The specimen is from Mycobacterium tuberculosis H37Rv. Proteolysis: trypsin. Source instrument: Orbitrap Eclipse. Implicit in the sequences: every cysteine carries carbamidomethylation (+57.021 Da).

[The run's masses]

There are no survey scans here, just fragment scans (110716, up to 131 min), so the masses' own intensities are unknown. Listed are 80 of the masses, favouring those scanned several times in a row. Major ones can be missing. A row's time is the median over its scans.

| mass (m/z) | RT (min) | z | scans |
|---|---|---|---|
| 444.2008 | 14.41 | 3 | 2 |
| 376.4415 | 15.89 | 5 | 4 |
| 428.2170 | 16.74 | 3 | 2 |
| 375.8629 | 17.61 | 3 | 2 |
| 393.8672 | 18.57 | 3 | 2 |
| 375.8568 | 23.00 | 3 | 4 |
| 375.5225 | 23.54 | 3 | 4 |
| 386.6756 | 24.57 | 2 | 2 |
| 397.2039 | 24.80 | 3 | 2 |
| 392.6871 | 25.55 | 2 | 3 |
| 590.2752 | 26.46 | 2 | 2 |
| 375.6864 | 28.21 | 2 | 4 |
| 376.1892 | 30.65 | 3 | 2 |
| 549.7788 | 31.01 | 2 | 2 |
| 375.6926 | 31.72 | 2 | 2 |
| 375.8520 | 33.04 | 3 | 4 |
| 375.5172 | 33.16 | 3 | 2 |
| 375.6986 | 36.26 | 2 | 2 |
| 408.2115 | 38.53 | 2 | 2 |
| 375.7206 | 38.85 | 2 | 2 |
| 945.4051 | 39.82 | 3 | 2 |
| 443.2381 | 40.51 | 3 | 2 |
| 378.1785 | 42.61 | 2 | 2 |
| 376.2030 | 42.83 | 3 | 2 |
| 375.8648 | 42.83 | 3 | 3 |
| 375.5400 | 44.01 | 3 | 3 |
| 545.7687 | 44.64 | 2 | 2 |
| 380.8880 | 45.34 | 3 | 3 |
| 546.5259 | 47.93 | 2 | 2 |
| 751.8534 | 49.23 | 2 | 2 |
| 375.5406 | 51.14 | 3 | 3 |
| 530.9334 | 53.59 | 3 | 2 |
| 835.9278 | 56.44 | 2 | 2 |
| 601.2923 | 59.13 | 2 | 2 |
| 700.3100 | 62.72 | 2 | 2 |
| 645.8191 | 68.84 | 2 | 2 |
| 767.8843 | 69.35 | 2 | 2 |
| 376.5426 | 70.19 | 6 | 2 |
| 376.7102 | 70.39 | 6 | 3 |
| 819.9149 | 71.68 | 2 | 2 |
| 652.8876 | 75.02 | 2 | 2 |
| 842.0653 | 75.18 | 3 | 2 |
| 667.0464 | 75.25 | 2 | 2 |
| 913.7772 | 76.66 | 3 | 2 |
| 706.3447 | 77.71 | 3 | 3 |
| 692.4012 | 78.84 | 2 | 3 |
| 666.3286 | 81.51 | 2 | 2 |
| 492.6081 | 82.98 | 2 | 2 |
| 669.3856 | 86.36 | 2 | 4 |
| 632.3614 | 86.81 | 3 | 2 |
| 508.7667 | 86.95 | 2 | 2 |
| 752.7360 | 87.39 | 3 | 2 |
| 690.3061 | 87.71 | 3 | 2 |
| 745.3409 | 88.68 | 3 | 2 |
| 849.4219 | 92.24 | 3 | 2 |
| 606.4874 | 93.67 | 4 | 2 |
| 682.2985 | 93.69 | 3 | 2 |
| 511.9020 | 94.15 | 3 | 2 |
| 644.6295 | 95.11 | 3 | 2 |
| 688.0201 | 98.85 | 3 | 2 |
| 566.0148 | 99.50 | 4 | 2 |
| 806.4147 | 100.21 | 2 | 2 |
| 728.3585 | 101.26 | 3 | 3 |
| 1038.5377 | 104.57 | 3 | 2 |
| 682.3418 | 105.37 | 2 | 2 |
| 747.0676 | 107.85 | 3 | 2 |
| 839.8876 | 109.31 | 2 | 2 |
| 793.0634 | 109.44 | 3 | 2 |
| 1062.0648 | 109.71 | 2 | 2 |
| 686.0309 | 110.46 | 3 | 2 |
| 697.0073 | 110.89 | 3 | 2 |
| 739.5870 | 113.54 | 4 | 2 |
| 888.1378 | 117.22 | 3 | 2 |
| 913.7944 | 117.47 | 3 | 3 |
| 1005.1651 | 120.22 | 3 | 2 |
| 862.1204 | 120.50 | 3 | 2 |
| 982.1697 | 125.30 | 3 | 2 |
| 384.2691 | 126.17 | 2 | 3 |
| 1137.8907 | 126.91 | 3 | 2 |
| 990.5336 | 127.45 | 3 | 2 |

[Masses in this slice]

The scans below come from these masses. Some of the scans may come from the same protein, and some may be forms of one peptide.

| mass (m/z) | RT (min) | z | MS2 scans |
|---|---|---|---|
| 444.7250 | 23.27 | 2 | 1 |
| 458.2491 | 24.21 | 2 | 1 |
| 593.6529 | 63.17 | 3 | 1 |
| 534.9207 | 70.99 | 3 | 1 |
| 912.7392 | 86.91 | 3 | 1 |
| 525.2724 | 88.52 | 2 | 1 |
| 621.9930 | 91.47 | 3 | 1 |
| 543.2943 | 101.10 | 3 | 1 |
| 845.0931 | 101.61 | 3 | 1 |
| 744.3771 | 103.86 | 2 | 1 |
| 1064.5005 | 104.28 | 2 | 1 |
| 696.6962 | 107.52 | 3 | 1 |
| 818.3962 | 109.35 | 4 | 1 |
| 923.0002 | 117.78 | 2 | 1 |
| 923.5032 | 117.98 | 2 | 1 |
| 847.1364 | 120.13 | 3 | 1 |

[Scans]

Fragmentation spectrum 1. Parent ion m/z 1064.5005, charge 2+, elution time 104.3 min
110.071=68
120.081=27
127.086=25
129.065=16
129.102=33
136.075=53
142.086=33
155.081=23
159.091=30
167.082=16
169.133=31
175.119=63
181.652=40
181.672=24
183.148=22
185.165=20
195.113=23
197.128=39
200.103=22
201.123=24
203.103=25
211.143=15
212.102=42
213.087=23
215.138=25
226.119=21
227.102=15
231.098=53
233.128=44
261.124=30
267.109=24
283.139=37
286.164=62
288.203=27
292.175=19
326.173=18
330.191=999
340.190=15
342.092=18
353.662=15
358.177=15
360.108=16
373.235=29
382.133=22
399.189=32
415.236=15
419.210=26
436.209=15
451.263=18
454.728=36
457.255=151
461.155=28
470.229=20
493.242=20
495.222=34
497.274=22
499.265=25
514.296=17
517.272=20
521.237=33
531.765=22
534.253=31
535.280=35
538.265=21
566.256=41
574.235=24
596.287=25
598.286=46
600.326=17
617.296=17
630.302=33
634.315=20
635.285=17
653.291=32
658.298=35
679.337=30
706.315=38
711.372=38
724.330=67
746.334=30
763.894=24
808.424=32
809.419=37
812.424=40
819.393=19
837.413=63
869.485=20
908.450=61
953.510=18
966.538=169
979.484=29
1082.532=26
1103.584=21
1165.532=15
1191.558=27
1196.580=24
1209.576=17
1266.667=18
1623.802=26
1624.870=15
Best match: HEDLASALAATELTEDDLVD 90%
Fragment matches:
- 110.071: imm. H
- 267.109: b2
- 382.133: b3
- 495.222: b4
- 531.765: b11-18^2+
- 538.265: a5
- 566.256: b5
- 596.287: b12-18^2+
- 635.285: b6-18
- 653.291: b6
- 706.315: b7-18
- 724.330: b7
- 809.419: a8
- 819.393: b8-18
- 837.413: b8
- 908.450: b9
- 979.484: b10
- 1191.558: b12-18
- 1209.576: b12
Probably mixed in: IPVSDAQLEENPYLPPYYHPGLNAPEIR (3+, m/z 1064.87): y1 175.119, b2 211.143, y2 288.203, y4 514.296, b7 711.372, y8 869.485, y9 966.538, b10 1082.532, b11 1196.580, y11 1266.667

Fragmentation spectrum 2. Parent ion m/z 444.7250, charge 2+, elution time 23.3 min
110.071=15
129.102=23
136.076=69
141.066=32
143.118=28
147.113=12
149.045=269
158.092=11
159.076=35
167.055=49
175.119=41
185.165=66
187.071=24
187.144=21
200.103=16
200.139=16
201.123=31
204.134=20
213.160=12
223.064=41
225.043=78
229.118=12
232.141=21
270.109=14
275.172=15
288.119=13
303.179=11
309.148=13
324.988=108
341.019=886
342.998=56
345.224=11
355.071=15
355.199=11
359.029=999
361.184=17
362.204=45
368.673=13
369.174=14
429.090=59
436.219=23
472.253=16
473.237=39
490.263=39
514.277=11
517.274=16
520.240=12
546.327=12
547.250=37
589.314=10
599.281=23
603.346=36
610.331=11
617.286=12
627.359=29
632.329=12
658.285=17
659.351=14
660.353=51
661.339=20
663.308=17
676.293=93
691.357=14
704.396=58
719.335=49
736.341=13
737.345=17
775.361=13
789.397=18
Best match: LVEGEEGR 90%
Fragment matches:
- 158.092: y1-17
- 175.119: y1
- 185.165: a2
- 213.160: b2
- 232.141: y2
- 361.184: y3
- 547.250: y5
- 658.285: y6-18
- 676.293: y6
- 775.361: y7

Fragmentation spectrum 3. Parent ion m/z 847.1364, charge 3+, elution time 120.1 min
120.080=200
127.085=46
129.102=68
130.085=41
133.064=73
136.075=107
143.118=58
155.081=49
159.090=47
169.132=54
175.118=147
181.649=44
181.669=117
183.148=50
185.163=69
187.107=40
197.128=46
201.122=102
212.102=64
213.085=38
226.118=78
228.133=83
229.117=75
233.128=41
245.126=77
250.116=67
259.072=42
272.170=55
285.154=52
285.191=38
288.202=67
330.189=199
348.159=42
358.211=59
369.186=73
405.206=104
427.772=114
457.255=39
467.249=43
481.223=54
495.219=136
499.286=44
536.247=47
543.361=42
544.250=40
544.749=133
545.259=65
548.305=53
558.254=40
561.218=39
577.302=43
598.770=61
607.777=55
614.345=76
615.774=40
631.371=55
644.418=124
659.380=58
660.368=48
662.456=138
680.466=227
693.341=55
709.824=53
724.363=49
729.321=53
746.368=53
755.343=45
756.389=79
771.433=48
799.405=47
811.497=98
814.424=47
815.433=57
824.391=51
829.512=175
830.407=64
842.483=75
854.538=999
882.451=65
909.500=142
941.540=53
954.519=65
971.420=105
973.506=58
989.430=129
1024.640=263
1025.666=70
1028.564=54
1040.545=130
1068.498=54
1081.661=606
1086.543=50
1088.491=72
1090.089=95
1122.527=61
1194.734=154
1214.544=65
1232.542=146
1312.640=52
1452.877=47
Best match: EM[Oxidation]VGQGSANVVSGLLGGLPITGVIVR 90%
Fragment matches:
- 175.118: y1
- 213.085: b2-64
- 228.133: LGG internal
- 259.072: b2-18
- 285.154: VGQ internal
- 348.159: a3
- 427.772: y8^2+
- 543.361: y5
- 854.538: y8
- 971.420: b10-18
- 989.430: b10
- 1024.640: y10
- 1081.661: y11
- 1088.491: b11
- 1194.734: y12
- 1214.544: b13-18
- 1232.542: b13

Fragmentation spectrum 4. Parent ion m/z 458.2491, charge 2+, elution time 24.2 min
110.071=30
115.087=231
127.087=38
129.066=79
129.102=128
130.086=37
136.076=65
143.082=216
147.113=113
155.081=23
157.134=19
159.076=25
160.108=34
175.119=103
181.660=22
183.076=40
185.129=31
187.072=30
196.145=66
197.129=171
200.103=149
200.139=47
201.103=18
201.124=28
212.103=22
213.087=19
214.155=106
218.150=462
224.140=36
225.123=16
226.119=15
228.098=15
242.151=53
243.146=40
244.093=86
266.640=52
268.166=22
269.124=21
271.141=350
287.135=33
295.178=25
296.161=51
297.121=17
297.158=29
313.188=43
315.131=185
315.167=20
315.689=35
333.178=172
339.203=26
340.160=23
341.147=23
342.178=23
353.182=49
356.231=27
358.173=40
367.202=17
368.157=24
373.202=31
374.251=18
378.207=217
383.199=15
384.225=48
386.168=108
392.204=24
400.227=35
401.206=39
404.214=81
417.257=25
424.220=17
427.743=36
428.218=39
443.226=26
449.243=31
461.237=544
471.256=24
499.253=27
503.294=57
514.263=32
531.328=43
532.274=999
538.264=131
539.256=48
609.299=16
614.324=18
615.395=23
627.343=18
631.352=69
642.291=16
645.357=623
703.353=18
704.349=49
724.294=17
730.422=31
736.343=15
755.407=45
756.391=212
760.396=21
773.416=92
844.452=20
Best match: AAQIAGADAK 99%
Fragment matches:
- 115.087: a2
- 129.066: AG internal
- 129.102: y1-18
- 130.086: y1-17
- 143.082: b2
- 147.113: y1
- 157.134: IA-28 internal
- 159.076: AD-28 internal
- 185.129: IA internal
- 187.072: AD internal
- 200.103: AQ internal
- 200.139: y2-18
- 201.124: y2-17
- 214.155: QI-28 internal
- 218.150: y2
- 242.151: QI internal
- 243.146: a3
- 244.093: GAD internal
- 266.640: y6^2+
- 271.141: b3
- 313.188: AQI internal
- 315.131: AGAD internal
- 315.167: y3-18
- 333.178: y3
- 356.231: a4
- 367.202: b4-17
- 378.207: y8-18^2+
- 384.225: b4
- 404.214: y4
- 443.226: y5-18
- 449.243: p-18^2+
- 461.237: y5
- 514.263: y6-18
- 532.274: y6
- 627.343: y7-18
- 645.357: y7
- 755.407: y8-18
- 756.391: y8-17
- 773.416: y8
- 844.452: y9

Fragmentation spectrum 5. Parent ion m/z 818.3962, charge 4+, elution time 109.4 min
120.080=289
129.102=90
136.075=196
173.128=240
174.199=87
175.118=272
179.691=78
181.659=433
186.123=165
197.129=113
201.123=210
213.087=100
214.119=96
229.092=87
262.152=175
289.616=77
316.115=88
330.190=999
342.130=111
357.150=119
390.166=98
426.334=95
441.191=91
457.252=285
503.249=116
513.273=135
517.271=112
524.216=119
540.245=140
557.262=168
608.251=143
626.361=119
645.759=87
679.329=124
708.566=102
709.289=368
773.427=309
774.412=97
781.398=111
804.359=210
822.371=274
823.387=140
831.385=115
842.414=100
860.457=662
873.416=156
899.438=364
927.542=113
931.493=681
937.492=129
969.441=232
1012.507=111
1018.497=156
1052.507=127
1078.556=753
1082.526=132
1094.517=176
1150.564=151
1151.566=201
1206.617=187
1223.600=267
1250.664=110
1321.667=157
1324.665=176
Best match: N[Deamidated]GAAVLHPHIAGLTDSQDPYELFLTCADSR picked at isotope +1 60%; else NGAAVLHPHIAGLTDSQDPYELFLTCADSR picked at isotope +2 25%; else NGAAVLHPHIAGLTDSQ[Deamidated]DPYELFLTCADSR picked at isotope +1 5%
Either deamidation, or the instrument picked a heavier isotope.
Fragment matches (best match):
- 120.080: imm. F
- 136.075: imm. Y
- 175.118: y1
- 262.152: y2
- 390.166: PYE internal
- 503.249: PYEL internal
- 608.251: y5
- 709.289: y6
- 804.359: y7-18
- 822.371: y7
- 842.414: b17^2+
- 969.441: y8
- 1082.526: y9
- 1094.517: b21^2+

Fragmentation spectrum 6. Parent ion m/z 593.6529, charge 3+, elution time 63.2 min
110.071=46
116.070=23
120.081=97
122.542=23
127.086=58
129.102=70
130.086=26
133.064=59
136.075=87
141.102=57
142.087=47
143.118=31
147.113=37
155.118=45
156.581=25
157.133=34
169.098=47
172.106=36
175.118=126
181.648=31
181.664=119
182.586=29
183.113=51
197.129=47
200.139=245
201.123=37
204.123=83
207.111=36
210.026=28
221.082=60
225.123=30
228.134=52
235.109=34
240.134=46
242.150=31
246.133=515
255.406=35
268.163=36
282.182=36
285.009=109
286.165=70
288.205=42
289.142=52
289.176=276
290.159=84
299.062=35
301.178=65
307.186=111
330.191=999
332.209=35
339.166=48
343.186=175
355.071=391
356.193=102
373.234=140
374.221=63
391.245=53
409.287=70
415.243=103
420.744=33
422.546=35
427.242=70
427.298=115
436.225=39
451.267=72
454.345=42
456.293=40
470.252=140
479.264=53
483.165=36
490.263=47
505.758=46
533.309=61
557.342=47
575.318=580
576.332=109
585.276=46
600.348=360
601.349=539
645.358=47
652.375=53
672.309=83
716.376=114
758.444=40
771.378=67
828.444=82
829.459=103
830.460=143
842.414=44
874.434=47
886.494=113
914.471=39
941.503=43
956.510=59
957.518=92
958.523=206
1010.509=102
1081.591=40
Best match: IPAVSTTVPAAVSDGHTR 90%
Fragment matches:
- 110.071: imm. H
- 175.118: y1
- 282.182: b3
- 470.252: y4
- 505.758: y10^2+
- 585.276: y5
- 652.375: b7-18
- 672.309: y6
- 771.378: y7
- 842.414: y8
- 1010.509: y10

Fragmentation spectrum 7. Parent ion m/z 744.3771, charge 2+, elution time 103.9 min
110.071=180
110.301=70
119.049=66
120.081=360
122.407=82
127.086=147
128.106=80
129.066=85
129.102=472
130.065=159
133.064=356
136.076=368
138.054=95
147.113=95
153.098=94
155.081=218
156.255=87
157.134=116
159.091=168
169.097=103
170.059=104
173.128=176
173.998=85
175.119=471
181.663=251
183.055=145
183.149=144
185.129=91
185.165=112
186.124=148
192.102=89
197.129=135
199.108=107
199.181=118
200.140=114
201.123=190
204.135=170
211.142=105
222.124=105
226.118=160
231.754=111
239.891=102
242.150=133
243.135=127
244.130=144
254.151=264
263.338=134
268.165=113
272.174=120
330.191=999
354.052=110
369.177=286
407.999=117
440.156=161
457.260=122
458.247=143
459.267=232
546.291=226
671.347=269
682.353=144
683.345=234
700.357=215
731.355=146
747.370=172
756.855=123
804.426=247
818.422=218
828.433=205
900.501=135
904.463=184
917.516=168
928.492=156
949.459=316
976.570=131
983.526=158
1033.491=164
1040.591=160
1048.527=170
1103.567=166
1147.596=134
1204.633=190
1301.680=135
Best match: WPGVVMFPDAGGVR 99%
Fragment matches:
- 120.081: imm. F
- 159.091: imm. W
- 175.119: y1
- 459.267: y5
- 671.347: y7
- 818.422: y8
- 949.459: y9
- 1048.527: y10
- 1147.596: y11
- 1204.633: y12
- 1301.680: y13

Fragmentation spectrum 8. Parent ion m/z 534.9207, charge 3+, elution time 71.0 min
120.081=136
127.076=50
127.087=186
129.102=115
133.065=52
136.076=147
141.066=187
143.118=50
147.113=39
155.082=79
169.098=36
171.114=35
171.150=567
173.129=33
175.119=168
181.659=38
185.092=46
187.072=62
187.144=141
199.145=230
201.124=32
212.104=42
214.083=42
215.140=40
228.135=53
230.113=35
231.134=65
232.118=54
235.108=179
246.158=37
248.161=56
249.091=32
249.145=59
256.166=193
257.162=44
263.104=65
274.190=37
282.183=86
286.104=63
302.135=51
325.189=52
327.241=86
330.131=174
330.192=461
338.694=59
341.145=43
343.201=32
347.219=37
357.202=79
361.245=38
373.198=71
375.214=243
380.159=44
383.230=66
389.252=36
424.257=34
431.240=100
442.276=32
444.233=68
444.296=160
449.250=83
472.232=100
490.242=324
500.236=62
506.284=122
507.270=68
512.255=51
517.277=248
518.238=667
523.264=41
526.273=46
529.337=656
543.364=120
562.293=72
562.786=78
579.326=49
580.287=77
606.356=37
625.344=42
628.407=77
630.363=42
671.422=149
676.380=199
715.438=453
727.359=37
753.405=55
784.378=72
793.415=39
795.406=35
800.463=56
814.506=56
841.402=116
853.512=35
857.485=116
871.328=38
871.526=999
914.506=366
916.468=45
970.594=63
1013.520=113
Best match: TM[Oxidation]PTESYTPW[Trp->Kynurenin]ITR 35%
Fragment matches:
- 136.076: imm. Y
- 175.119: y1
- 185.092: b2-64
- 249.091: b2
- 338.694: y5^2+
- 389.252: y3
- 579.326: y4
- 676.380: y5

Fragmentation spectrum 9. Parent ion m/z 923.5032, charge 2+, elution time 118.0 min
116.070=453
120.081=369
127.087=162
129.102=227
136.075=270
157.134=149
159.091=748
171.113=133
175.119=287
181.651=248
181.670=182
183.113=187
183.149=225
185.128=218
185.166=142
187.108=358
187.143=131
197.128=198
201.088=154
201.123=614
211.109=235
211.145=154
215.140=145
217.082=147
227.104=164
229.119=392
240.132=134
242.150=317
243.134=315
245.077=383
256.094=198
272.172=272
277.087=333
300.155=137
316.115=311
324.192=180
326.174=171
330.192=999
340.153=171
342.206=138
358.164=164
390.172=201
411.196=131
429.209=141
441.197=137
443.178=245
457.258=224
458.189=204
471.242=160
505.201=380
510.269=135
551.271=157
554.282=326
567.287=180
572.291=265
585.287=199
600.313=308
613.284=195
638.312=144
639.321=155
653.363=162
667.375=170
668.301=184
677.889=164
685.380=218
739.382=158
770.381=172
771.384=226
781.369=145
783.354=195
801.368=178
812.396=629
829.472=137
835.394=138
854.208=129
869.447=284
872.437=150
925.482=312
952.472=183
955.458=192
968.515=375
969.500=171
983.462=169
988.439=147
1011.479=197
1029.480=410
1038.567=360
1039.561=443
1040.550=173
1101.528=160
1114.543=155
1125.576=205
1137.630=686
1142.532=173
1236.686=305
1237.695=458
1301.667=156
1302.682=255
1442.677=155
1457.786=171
Best match: LAGFGYVVLLPDVYYR picked at isotope +1 99%
Fragment matches:
- 120.081: imm. F
- 136.075: imm. Y
- 157.134: a2
- 175.119: y1
- 185.128: b2
- 242.150: b3
- 600.313: y4
- 812.396: y6
- 925.482: y7
- 1038.567: y8
- 1039.561: y8 isotope
- 1137.630: y9
- 1236.686: y10
- 1237.695: y10 isotope

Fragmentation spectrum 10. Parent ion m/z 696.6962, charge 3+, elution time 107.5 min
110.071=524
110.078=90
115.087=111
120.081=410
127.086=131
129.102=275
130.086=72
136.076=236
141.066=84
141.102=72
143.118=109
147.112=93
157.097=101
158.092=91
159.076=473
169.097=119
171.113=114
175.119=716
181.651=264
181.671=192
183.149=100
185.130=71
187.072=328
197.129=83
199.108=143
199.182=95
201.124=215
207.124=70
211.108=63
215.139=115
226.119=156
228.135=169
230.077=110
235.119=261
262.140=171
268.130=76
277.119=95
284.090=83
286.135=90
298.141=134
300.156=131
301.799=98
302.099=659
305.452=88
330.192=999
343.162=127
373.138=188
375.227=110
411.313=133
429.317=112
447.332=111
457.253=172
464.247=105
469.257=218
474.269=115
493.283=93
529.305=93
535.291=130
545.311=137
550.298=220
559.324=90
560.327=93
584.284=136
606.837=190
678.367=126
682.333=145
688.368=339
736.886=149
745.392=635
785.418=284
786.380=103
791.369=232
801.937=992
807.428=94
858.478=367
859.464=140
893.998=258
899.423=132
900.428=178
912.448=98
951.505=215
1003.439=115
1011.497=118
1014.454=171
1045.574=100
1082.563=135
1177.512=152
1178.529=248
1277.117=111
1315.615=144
Best match: DADALLNYLASRPEVIGDR 99%
Fragment matches:
- 136.076: imm. Y
- 158.092: y1-17
- 159.076: a2
- 175.119: y1
- 187.072: b2
- 284.090: b3-18
- 300.156: DAL internal
- 302.099: b3
- 373.138: b4
- 550.298: y10^2+
- 559.324: y5
- 606.837: y11^2+
- 688.368: y6
- 736.886: y13-17^2+
- 745.392: y13^2+
- 785.418: y7
- 801.937: y14^2+
- 858.478: y15^2+
- 893.998: y16^2+
- 951.505: y17^2+
- 1082.563: y10-17

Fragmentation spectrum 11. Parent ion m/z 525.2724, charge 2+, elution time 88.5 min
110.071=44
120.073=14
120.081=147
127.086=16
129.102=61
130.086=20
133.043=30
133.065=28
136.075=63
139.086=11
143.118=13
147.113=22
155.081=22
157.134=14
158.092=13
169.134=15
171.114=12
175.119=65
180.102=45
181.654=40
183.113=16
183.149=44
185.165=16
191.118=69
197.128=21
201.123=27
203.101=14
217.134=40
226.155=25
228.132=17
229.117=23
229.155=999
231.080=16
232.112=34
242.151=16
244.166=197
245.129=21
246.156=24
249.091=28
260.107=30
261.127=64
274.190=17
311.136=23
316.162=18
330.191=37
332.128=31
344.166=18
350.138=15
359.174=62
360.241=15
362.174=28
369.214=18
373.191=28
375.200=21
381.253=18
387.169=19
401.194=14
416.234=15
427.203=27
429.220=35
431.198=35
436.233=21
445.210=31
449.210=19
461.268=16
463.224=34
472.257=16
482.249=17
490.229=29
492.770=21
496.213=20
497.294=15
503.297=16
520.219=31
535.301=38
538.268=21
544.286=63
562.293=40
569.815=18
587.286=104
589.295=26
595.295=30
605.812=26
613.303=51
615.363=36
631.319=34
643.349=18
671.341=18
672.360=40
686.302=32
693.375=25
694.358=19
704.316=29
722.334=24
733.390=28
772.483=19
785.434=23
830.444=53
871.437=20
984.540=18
Best match: IM[Oxidation]TTVCVPI 99%
Fragment matches:
- 133.043: imm. C(cam)
- 197.128: b2-64
- 229.155: y2
- 261.127: b2
- 332.128: M[Oxidation]TT-18 internal
- 344.166: b3-18
- 350.138: M[Oxidation]TT internal
- 359.174: VCV internal
- 362.174: b3
- 445.210: b4-18
- 449.210: M[Oxidation]TTV internal
- 463.224: b4
- 544.286: b5-18
- 562.293: b5
- 704.316: b6-18
- 722.334: b6

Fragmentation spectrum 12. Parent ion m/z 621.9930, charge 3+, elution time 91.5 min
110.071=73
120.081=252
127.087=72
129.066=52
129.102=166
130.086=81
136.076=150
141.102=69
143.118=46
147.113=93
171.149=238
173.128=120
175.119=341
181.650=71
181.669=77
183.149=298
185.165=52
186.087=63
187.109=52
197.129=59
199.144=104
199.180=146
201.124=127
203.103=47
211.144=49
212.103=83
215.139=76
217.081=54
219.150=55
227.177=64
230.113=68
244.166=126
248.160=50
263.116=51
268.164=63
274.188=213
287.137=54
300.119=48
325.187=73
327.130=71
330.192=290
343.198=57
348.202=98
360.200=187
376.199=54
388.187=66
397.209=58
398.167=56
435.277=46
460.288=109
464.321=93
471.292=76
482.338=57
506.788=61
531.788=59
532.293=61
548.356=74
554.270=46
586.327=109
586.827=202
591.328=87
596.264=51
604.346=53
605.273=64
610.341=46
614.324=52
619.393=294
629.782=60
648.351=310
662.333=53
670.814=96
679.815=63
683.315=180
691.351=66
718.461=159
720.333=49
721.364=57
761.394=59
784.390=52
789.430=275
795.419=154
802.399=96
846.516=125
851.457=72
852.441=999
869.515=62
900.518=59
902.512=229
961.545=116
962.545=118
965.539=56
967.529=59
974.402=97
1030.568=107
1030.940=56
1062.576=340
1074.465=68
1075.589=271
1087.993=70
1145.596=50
Best match: VVSETTGQPIGFGMSVVR 99%
Fragment matches:
- 120.081: imm. F
- 171.149: a2
- 175.119: y1
- 199.144: b2
- 268.164: b3-18
- 274.188: y2
- 287.137: TGQ internal
- 397.209: b4-18
- 460.288: y4
- 531.788: y10^2+
- 532.293: y10^2+ isotope
- 591.328: y5
- 648.351: y6
- 784.390: b8-18
- 795.419: y7
- 802.399: b8
- 852.441: y8
- 1062.576: y10
Probably mixed in: ITQLAVVMDVR (2+, m/z 622.86): b2 215.139, b3 343.198, y7 789.430, y8 902.512, y9 1030.568

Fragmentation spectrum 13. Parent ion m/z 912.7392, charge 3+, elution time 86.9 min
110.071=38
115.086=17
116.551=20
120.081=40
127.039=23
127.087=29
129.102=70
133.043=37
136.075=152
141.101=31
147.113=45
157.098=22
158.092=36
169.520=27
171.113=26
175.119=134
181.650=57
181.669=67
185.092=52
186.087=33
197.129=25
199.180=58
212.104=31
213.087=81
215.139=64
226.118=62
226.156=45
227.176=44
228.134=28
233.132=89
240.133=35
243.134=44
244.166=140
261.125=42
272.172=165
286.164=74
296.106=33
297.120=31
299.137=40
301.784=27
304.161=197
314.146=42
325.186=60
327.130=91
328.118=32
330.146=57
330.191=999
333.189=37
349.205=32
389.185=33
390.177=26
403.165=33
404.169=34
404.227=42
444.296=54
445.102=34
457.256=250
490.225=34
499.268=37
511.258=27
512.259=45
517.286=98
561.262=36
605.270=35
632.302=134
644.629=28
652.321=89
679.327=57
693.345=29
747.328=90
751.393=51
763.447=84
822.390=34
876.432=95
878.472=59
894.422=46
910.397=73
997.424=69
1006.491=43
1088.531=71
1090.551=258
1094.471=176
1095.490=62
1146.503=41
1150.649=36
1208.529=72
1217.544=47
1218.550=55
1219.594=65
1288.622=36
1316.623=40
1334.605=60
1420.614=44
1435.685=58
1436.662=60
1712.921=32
Best match: IECYPAAHGFAVPDNPSYDAAADER 99%
Fragment matches:
- 110.071: imm. H
- 120.081: imm. F
- 133.043: imm. C(cam)
- 136.075: imm. Y
- 158.092: y1-17
- 175.119: y1
- 215.139: a2
- 240.133: PAA internal
- 243.134: b2
- 299.137: NPS internal
- 304.161: y2
- 327.130: PDN internal
- 403.165: b3
- 490.225: y4
- 561.262: y5
- 632.302: y6
- 747.328: y7
- 910.397: y8
- 997.424: y9
- 1094.471: y10
- 1146.503: b10
- 1208.529: y11
- 1217.544: b11
- 1218.550: b11 isotope
- 1288.622: a12
- 1316.623: b12
- 1420.614: y13

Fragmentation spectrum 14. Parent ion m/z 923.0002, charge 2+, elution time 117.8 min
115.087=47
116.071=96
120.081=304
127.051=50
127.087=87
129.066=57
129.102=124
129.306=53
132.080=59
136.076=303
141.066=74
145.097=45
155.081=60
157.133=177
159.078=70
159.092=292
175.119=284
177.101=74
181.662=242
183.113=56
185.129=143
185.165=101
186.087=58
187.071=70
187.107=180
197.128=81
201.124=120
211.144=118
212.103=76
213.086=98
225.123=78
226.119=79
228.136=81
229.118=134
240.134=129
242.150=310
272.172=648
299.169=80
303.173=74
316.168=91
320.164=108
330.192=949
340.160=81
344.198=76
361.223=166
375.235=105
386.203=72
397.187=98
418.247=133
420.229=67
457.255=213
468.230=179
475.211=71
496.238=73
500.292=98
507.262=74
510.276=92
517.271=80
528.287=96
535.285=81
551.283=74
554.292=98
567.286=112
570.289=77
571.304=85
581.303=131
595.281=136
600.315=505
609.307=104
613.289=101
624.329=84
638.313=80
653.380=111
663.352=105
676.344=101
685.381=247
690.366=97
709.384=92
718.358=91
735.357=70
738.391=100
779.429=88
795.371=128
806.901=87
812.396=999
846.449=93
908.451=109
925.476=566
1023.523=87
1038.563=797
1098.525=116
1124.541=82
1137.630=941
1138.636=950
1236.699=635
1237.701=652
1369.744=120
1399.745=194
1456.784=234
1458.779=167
Best match: LAGFGYVVLLPDVYYR 99%
Fragment matches:
- 120.081: imm. F
- 136.076: imm. Y
- 157.133: a2
- 175.119: y1
- 185.129: b2
- 242.150: b3
- 320.164: GYV internal
- 600.315: y4
- 609.307: b6
- 690.366: b7-18
- 795.371: y6-17
- 812.396: y6
- 908.451: y7-17
- 925.476: y7
- 1038.563: y8
- 1137.630: y9
- 1138.636: y9 isotope
- 1236.699: y10
- 1237.701: y10 isotope
- 1456.784: y12

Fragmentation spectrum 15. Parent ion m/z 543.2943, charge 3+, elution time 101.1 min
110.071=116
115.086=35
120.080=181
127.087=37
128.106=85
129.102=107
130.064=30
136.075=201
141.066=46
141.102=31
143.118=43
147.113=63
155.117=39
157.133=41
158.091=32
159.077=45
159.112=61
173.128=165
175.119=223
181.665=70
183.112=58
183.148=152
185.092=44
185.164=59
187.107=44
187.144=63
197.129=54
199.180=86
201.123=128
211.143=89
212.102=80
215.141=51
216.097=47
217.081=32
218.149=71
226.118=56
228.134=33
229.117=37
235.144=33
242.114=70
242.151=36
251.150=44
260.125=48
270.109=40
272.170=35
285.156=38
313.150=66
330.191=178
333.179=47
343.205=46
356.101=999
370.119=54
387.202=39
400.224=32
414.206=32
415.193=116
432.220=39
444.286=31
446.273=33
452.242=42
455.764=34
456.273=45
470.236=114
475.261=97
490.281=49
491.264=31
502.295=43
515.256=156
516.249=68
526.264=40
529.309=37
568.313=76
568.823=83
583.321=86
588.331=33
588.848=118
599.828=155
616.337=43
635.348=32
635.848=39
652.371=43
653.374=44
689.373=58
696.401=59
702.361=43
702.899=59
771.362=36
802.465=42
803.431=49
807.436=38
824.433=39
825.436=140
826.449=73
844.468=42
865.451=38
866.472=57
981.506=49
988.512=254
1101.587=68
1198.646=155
Best match: VTGTAPIYEILHDAK 99%
Fragment matches:
- 110.071: imm. H
- 129.102: y1-18
- 136.075: imm. Y
- 147.113: y1
- 173.128: a2
- 183.112: b2-18
- 201.123: b2
- 218.149: y2
- 242.114: TGT-18 internal
- 260.125: TGT internal
- 333.179: y3
- 470.236: y4
- 583.321: y5
- 599.828: y10^2+
- 616.337: PIYEI internal
- 635.348: y11^2+
- 635.848: y11^2+ isotope
- 696.401: y6
- 803.431: b8
- 807.436: y7-18
- 825.436: y7
- 988.512: y8
- 1101.587: y9
- 1198.646: y10

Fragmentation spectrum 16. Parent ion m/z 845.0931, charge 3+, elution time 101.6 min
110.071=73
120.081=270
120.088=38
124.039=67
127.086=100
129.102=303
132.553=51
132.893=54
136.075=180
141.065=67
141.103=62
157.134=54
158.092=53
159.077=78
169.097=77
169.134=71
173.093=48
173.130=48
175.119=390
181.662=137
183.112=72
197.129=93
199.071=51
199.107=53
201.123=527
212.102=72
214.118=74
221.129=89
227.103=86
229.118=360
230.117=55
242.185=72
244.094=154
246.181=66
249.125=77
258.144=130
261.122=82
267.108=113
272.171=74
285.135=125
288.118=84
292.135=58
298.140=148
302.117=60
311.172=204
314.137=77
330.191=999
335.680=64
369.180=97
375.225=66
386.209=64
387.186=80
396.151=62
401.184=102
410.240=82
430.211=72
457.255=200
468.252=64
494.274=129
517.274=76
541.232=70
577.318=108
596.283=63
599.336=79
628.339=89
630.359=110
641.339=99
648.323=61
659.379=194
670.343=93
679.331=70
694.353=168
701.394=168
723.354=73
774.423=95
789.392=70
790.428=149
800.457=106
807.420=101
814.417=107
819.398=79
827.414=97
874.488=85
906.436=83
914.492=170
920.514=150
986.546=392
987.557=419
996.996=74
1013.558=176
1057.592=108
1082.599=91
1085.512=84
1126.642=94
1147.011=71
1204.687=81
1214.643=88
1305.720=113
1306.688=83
Best match: SAESAGYPEADQLSIVNVAVQVER picked at isotope +1 90%
Fragment matches:
- 136.075: imm. Y
- 141.065: b2-18
- 158.092: y1-17
- 159.077: b2
- 175.119: y1
- 288.118: b3
- 386.209: y3-17
- 630.359: y5
- 701.394: y6
- 800.457: y7
- 914.492: y8
- 1013.558: y9
- 1126.642: y10

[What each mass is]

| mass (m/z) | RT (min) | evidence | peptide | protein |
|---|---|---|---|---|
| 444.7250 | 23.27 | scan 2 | LVEGEEGR | - |
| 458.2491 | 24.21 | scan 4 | AAQIAGADAK | Rv1636 |
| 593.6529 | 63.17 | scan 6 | IPAVSTTVPAAVSDGHTR | Probable transcriptional regulatory protein (O53151) |
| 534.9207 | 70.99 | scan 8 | TM[Oxidation]PTESYTPW[Trp->Kynurenin]ITR (only a guess) | pra, if the peptide is right |
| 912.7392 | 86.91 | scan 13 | IECYPAAHGFAVPDNPSYDAAADER | Probable alanine rich hydrolase (I6XF92) |
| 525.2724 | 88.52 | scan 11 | IM[Oxidation]TTVCVPI | pra |
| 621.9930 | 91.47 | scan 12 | VVSETTGQPIGFGMSVVR | pra |
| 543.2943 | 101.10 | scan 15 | VTGTAPIYEILHDAK | Rv1636 |
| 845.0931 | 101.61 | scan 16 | SAESAGYPEADQLSIVNVAVQVER picked at isotope +1 | carbonic anhydrase (P96878) |
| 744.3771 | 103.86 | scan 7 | WPGVVMFPDAGGVR | Probable alanine rich hydrolase (I6XF92) |
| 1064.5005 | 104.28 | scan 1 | HEDLASALAATELTEDDLVD | SnoaL-like domain-containing protein (O33273) |
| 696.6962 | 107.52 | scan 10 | DADALLNYLASRPEVIGDR | Probable alanine rich hydrolase (I6XF92) |
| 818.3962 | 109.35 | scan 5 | N[Deamidated]GAAVLHPHIAGLTDSQDPYELFLTCADSR picked at isotope +1 (uncertain) | carbonic anhydrase (P96878) |
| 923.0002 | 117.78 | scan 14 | LAGFGYVVLLPDVYYR | Probable alanine rich hydrolase (I6XF92) |
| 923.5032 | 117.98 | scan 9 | LAGFGYVVLLPDVYYR picked at isotope +1 | Probable alanine rich hydrolase (I6XF92) |
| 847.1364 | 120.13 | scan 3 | EM[Oxidation]VGQGSANVVSGLLGGLPITGVIVR | carbonic anhydrase (P96878) |

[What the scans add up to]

- Scans 3, 5 and 16: 3 peptides of carbonic anhydrase (Rv3273, P96878). These scans cover residues 300-325, 559-588 and 686-709 of its 764 residues.
- Scans 4 and 15: 2 peptides of Universal stress protein Rv1636 (Rv1636, P9WFC9). These scans cover residues 24-33 and 60-74 of its 146 residues.
- Scans 7, 9, 10, 13 and 14: 4 peptides of Probable alanine rich hydrolase (Rv2765, I6XF92). These scans cover residues 28-41, 51-66, 103-121 and 207-231 of its 245 residues.
- Scans 11 and 12: 2 peptides of Proline-rich antigen homolog (pra, P9WIM7). These scans cover residues 184-201 and 232-240 of its 240 residues. Scan 8 may belong here too.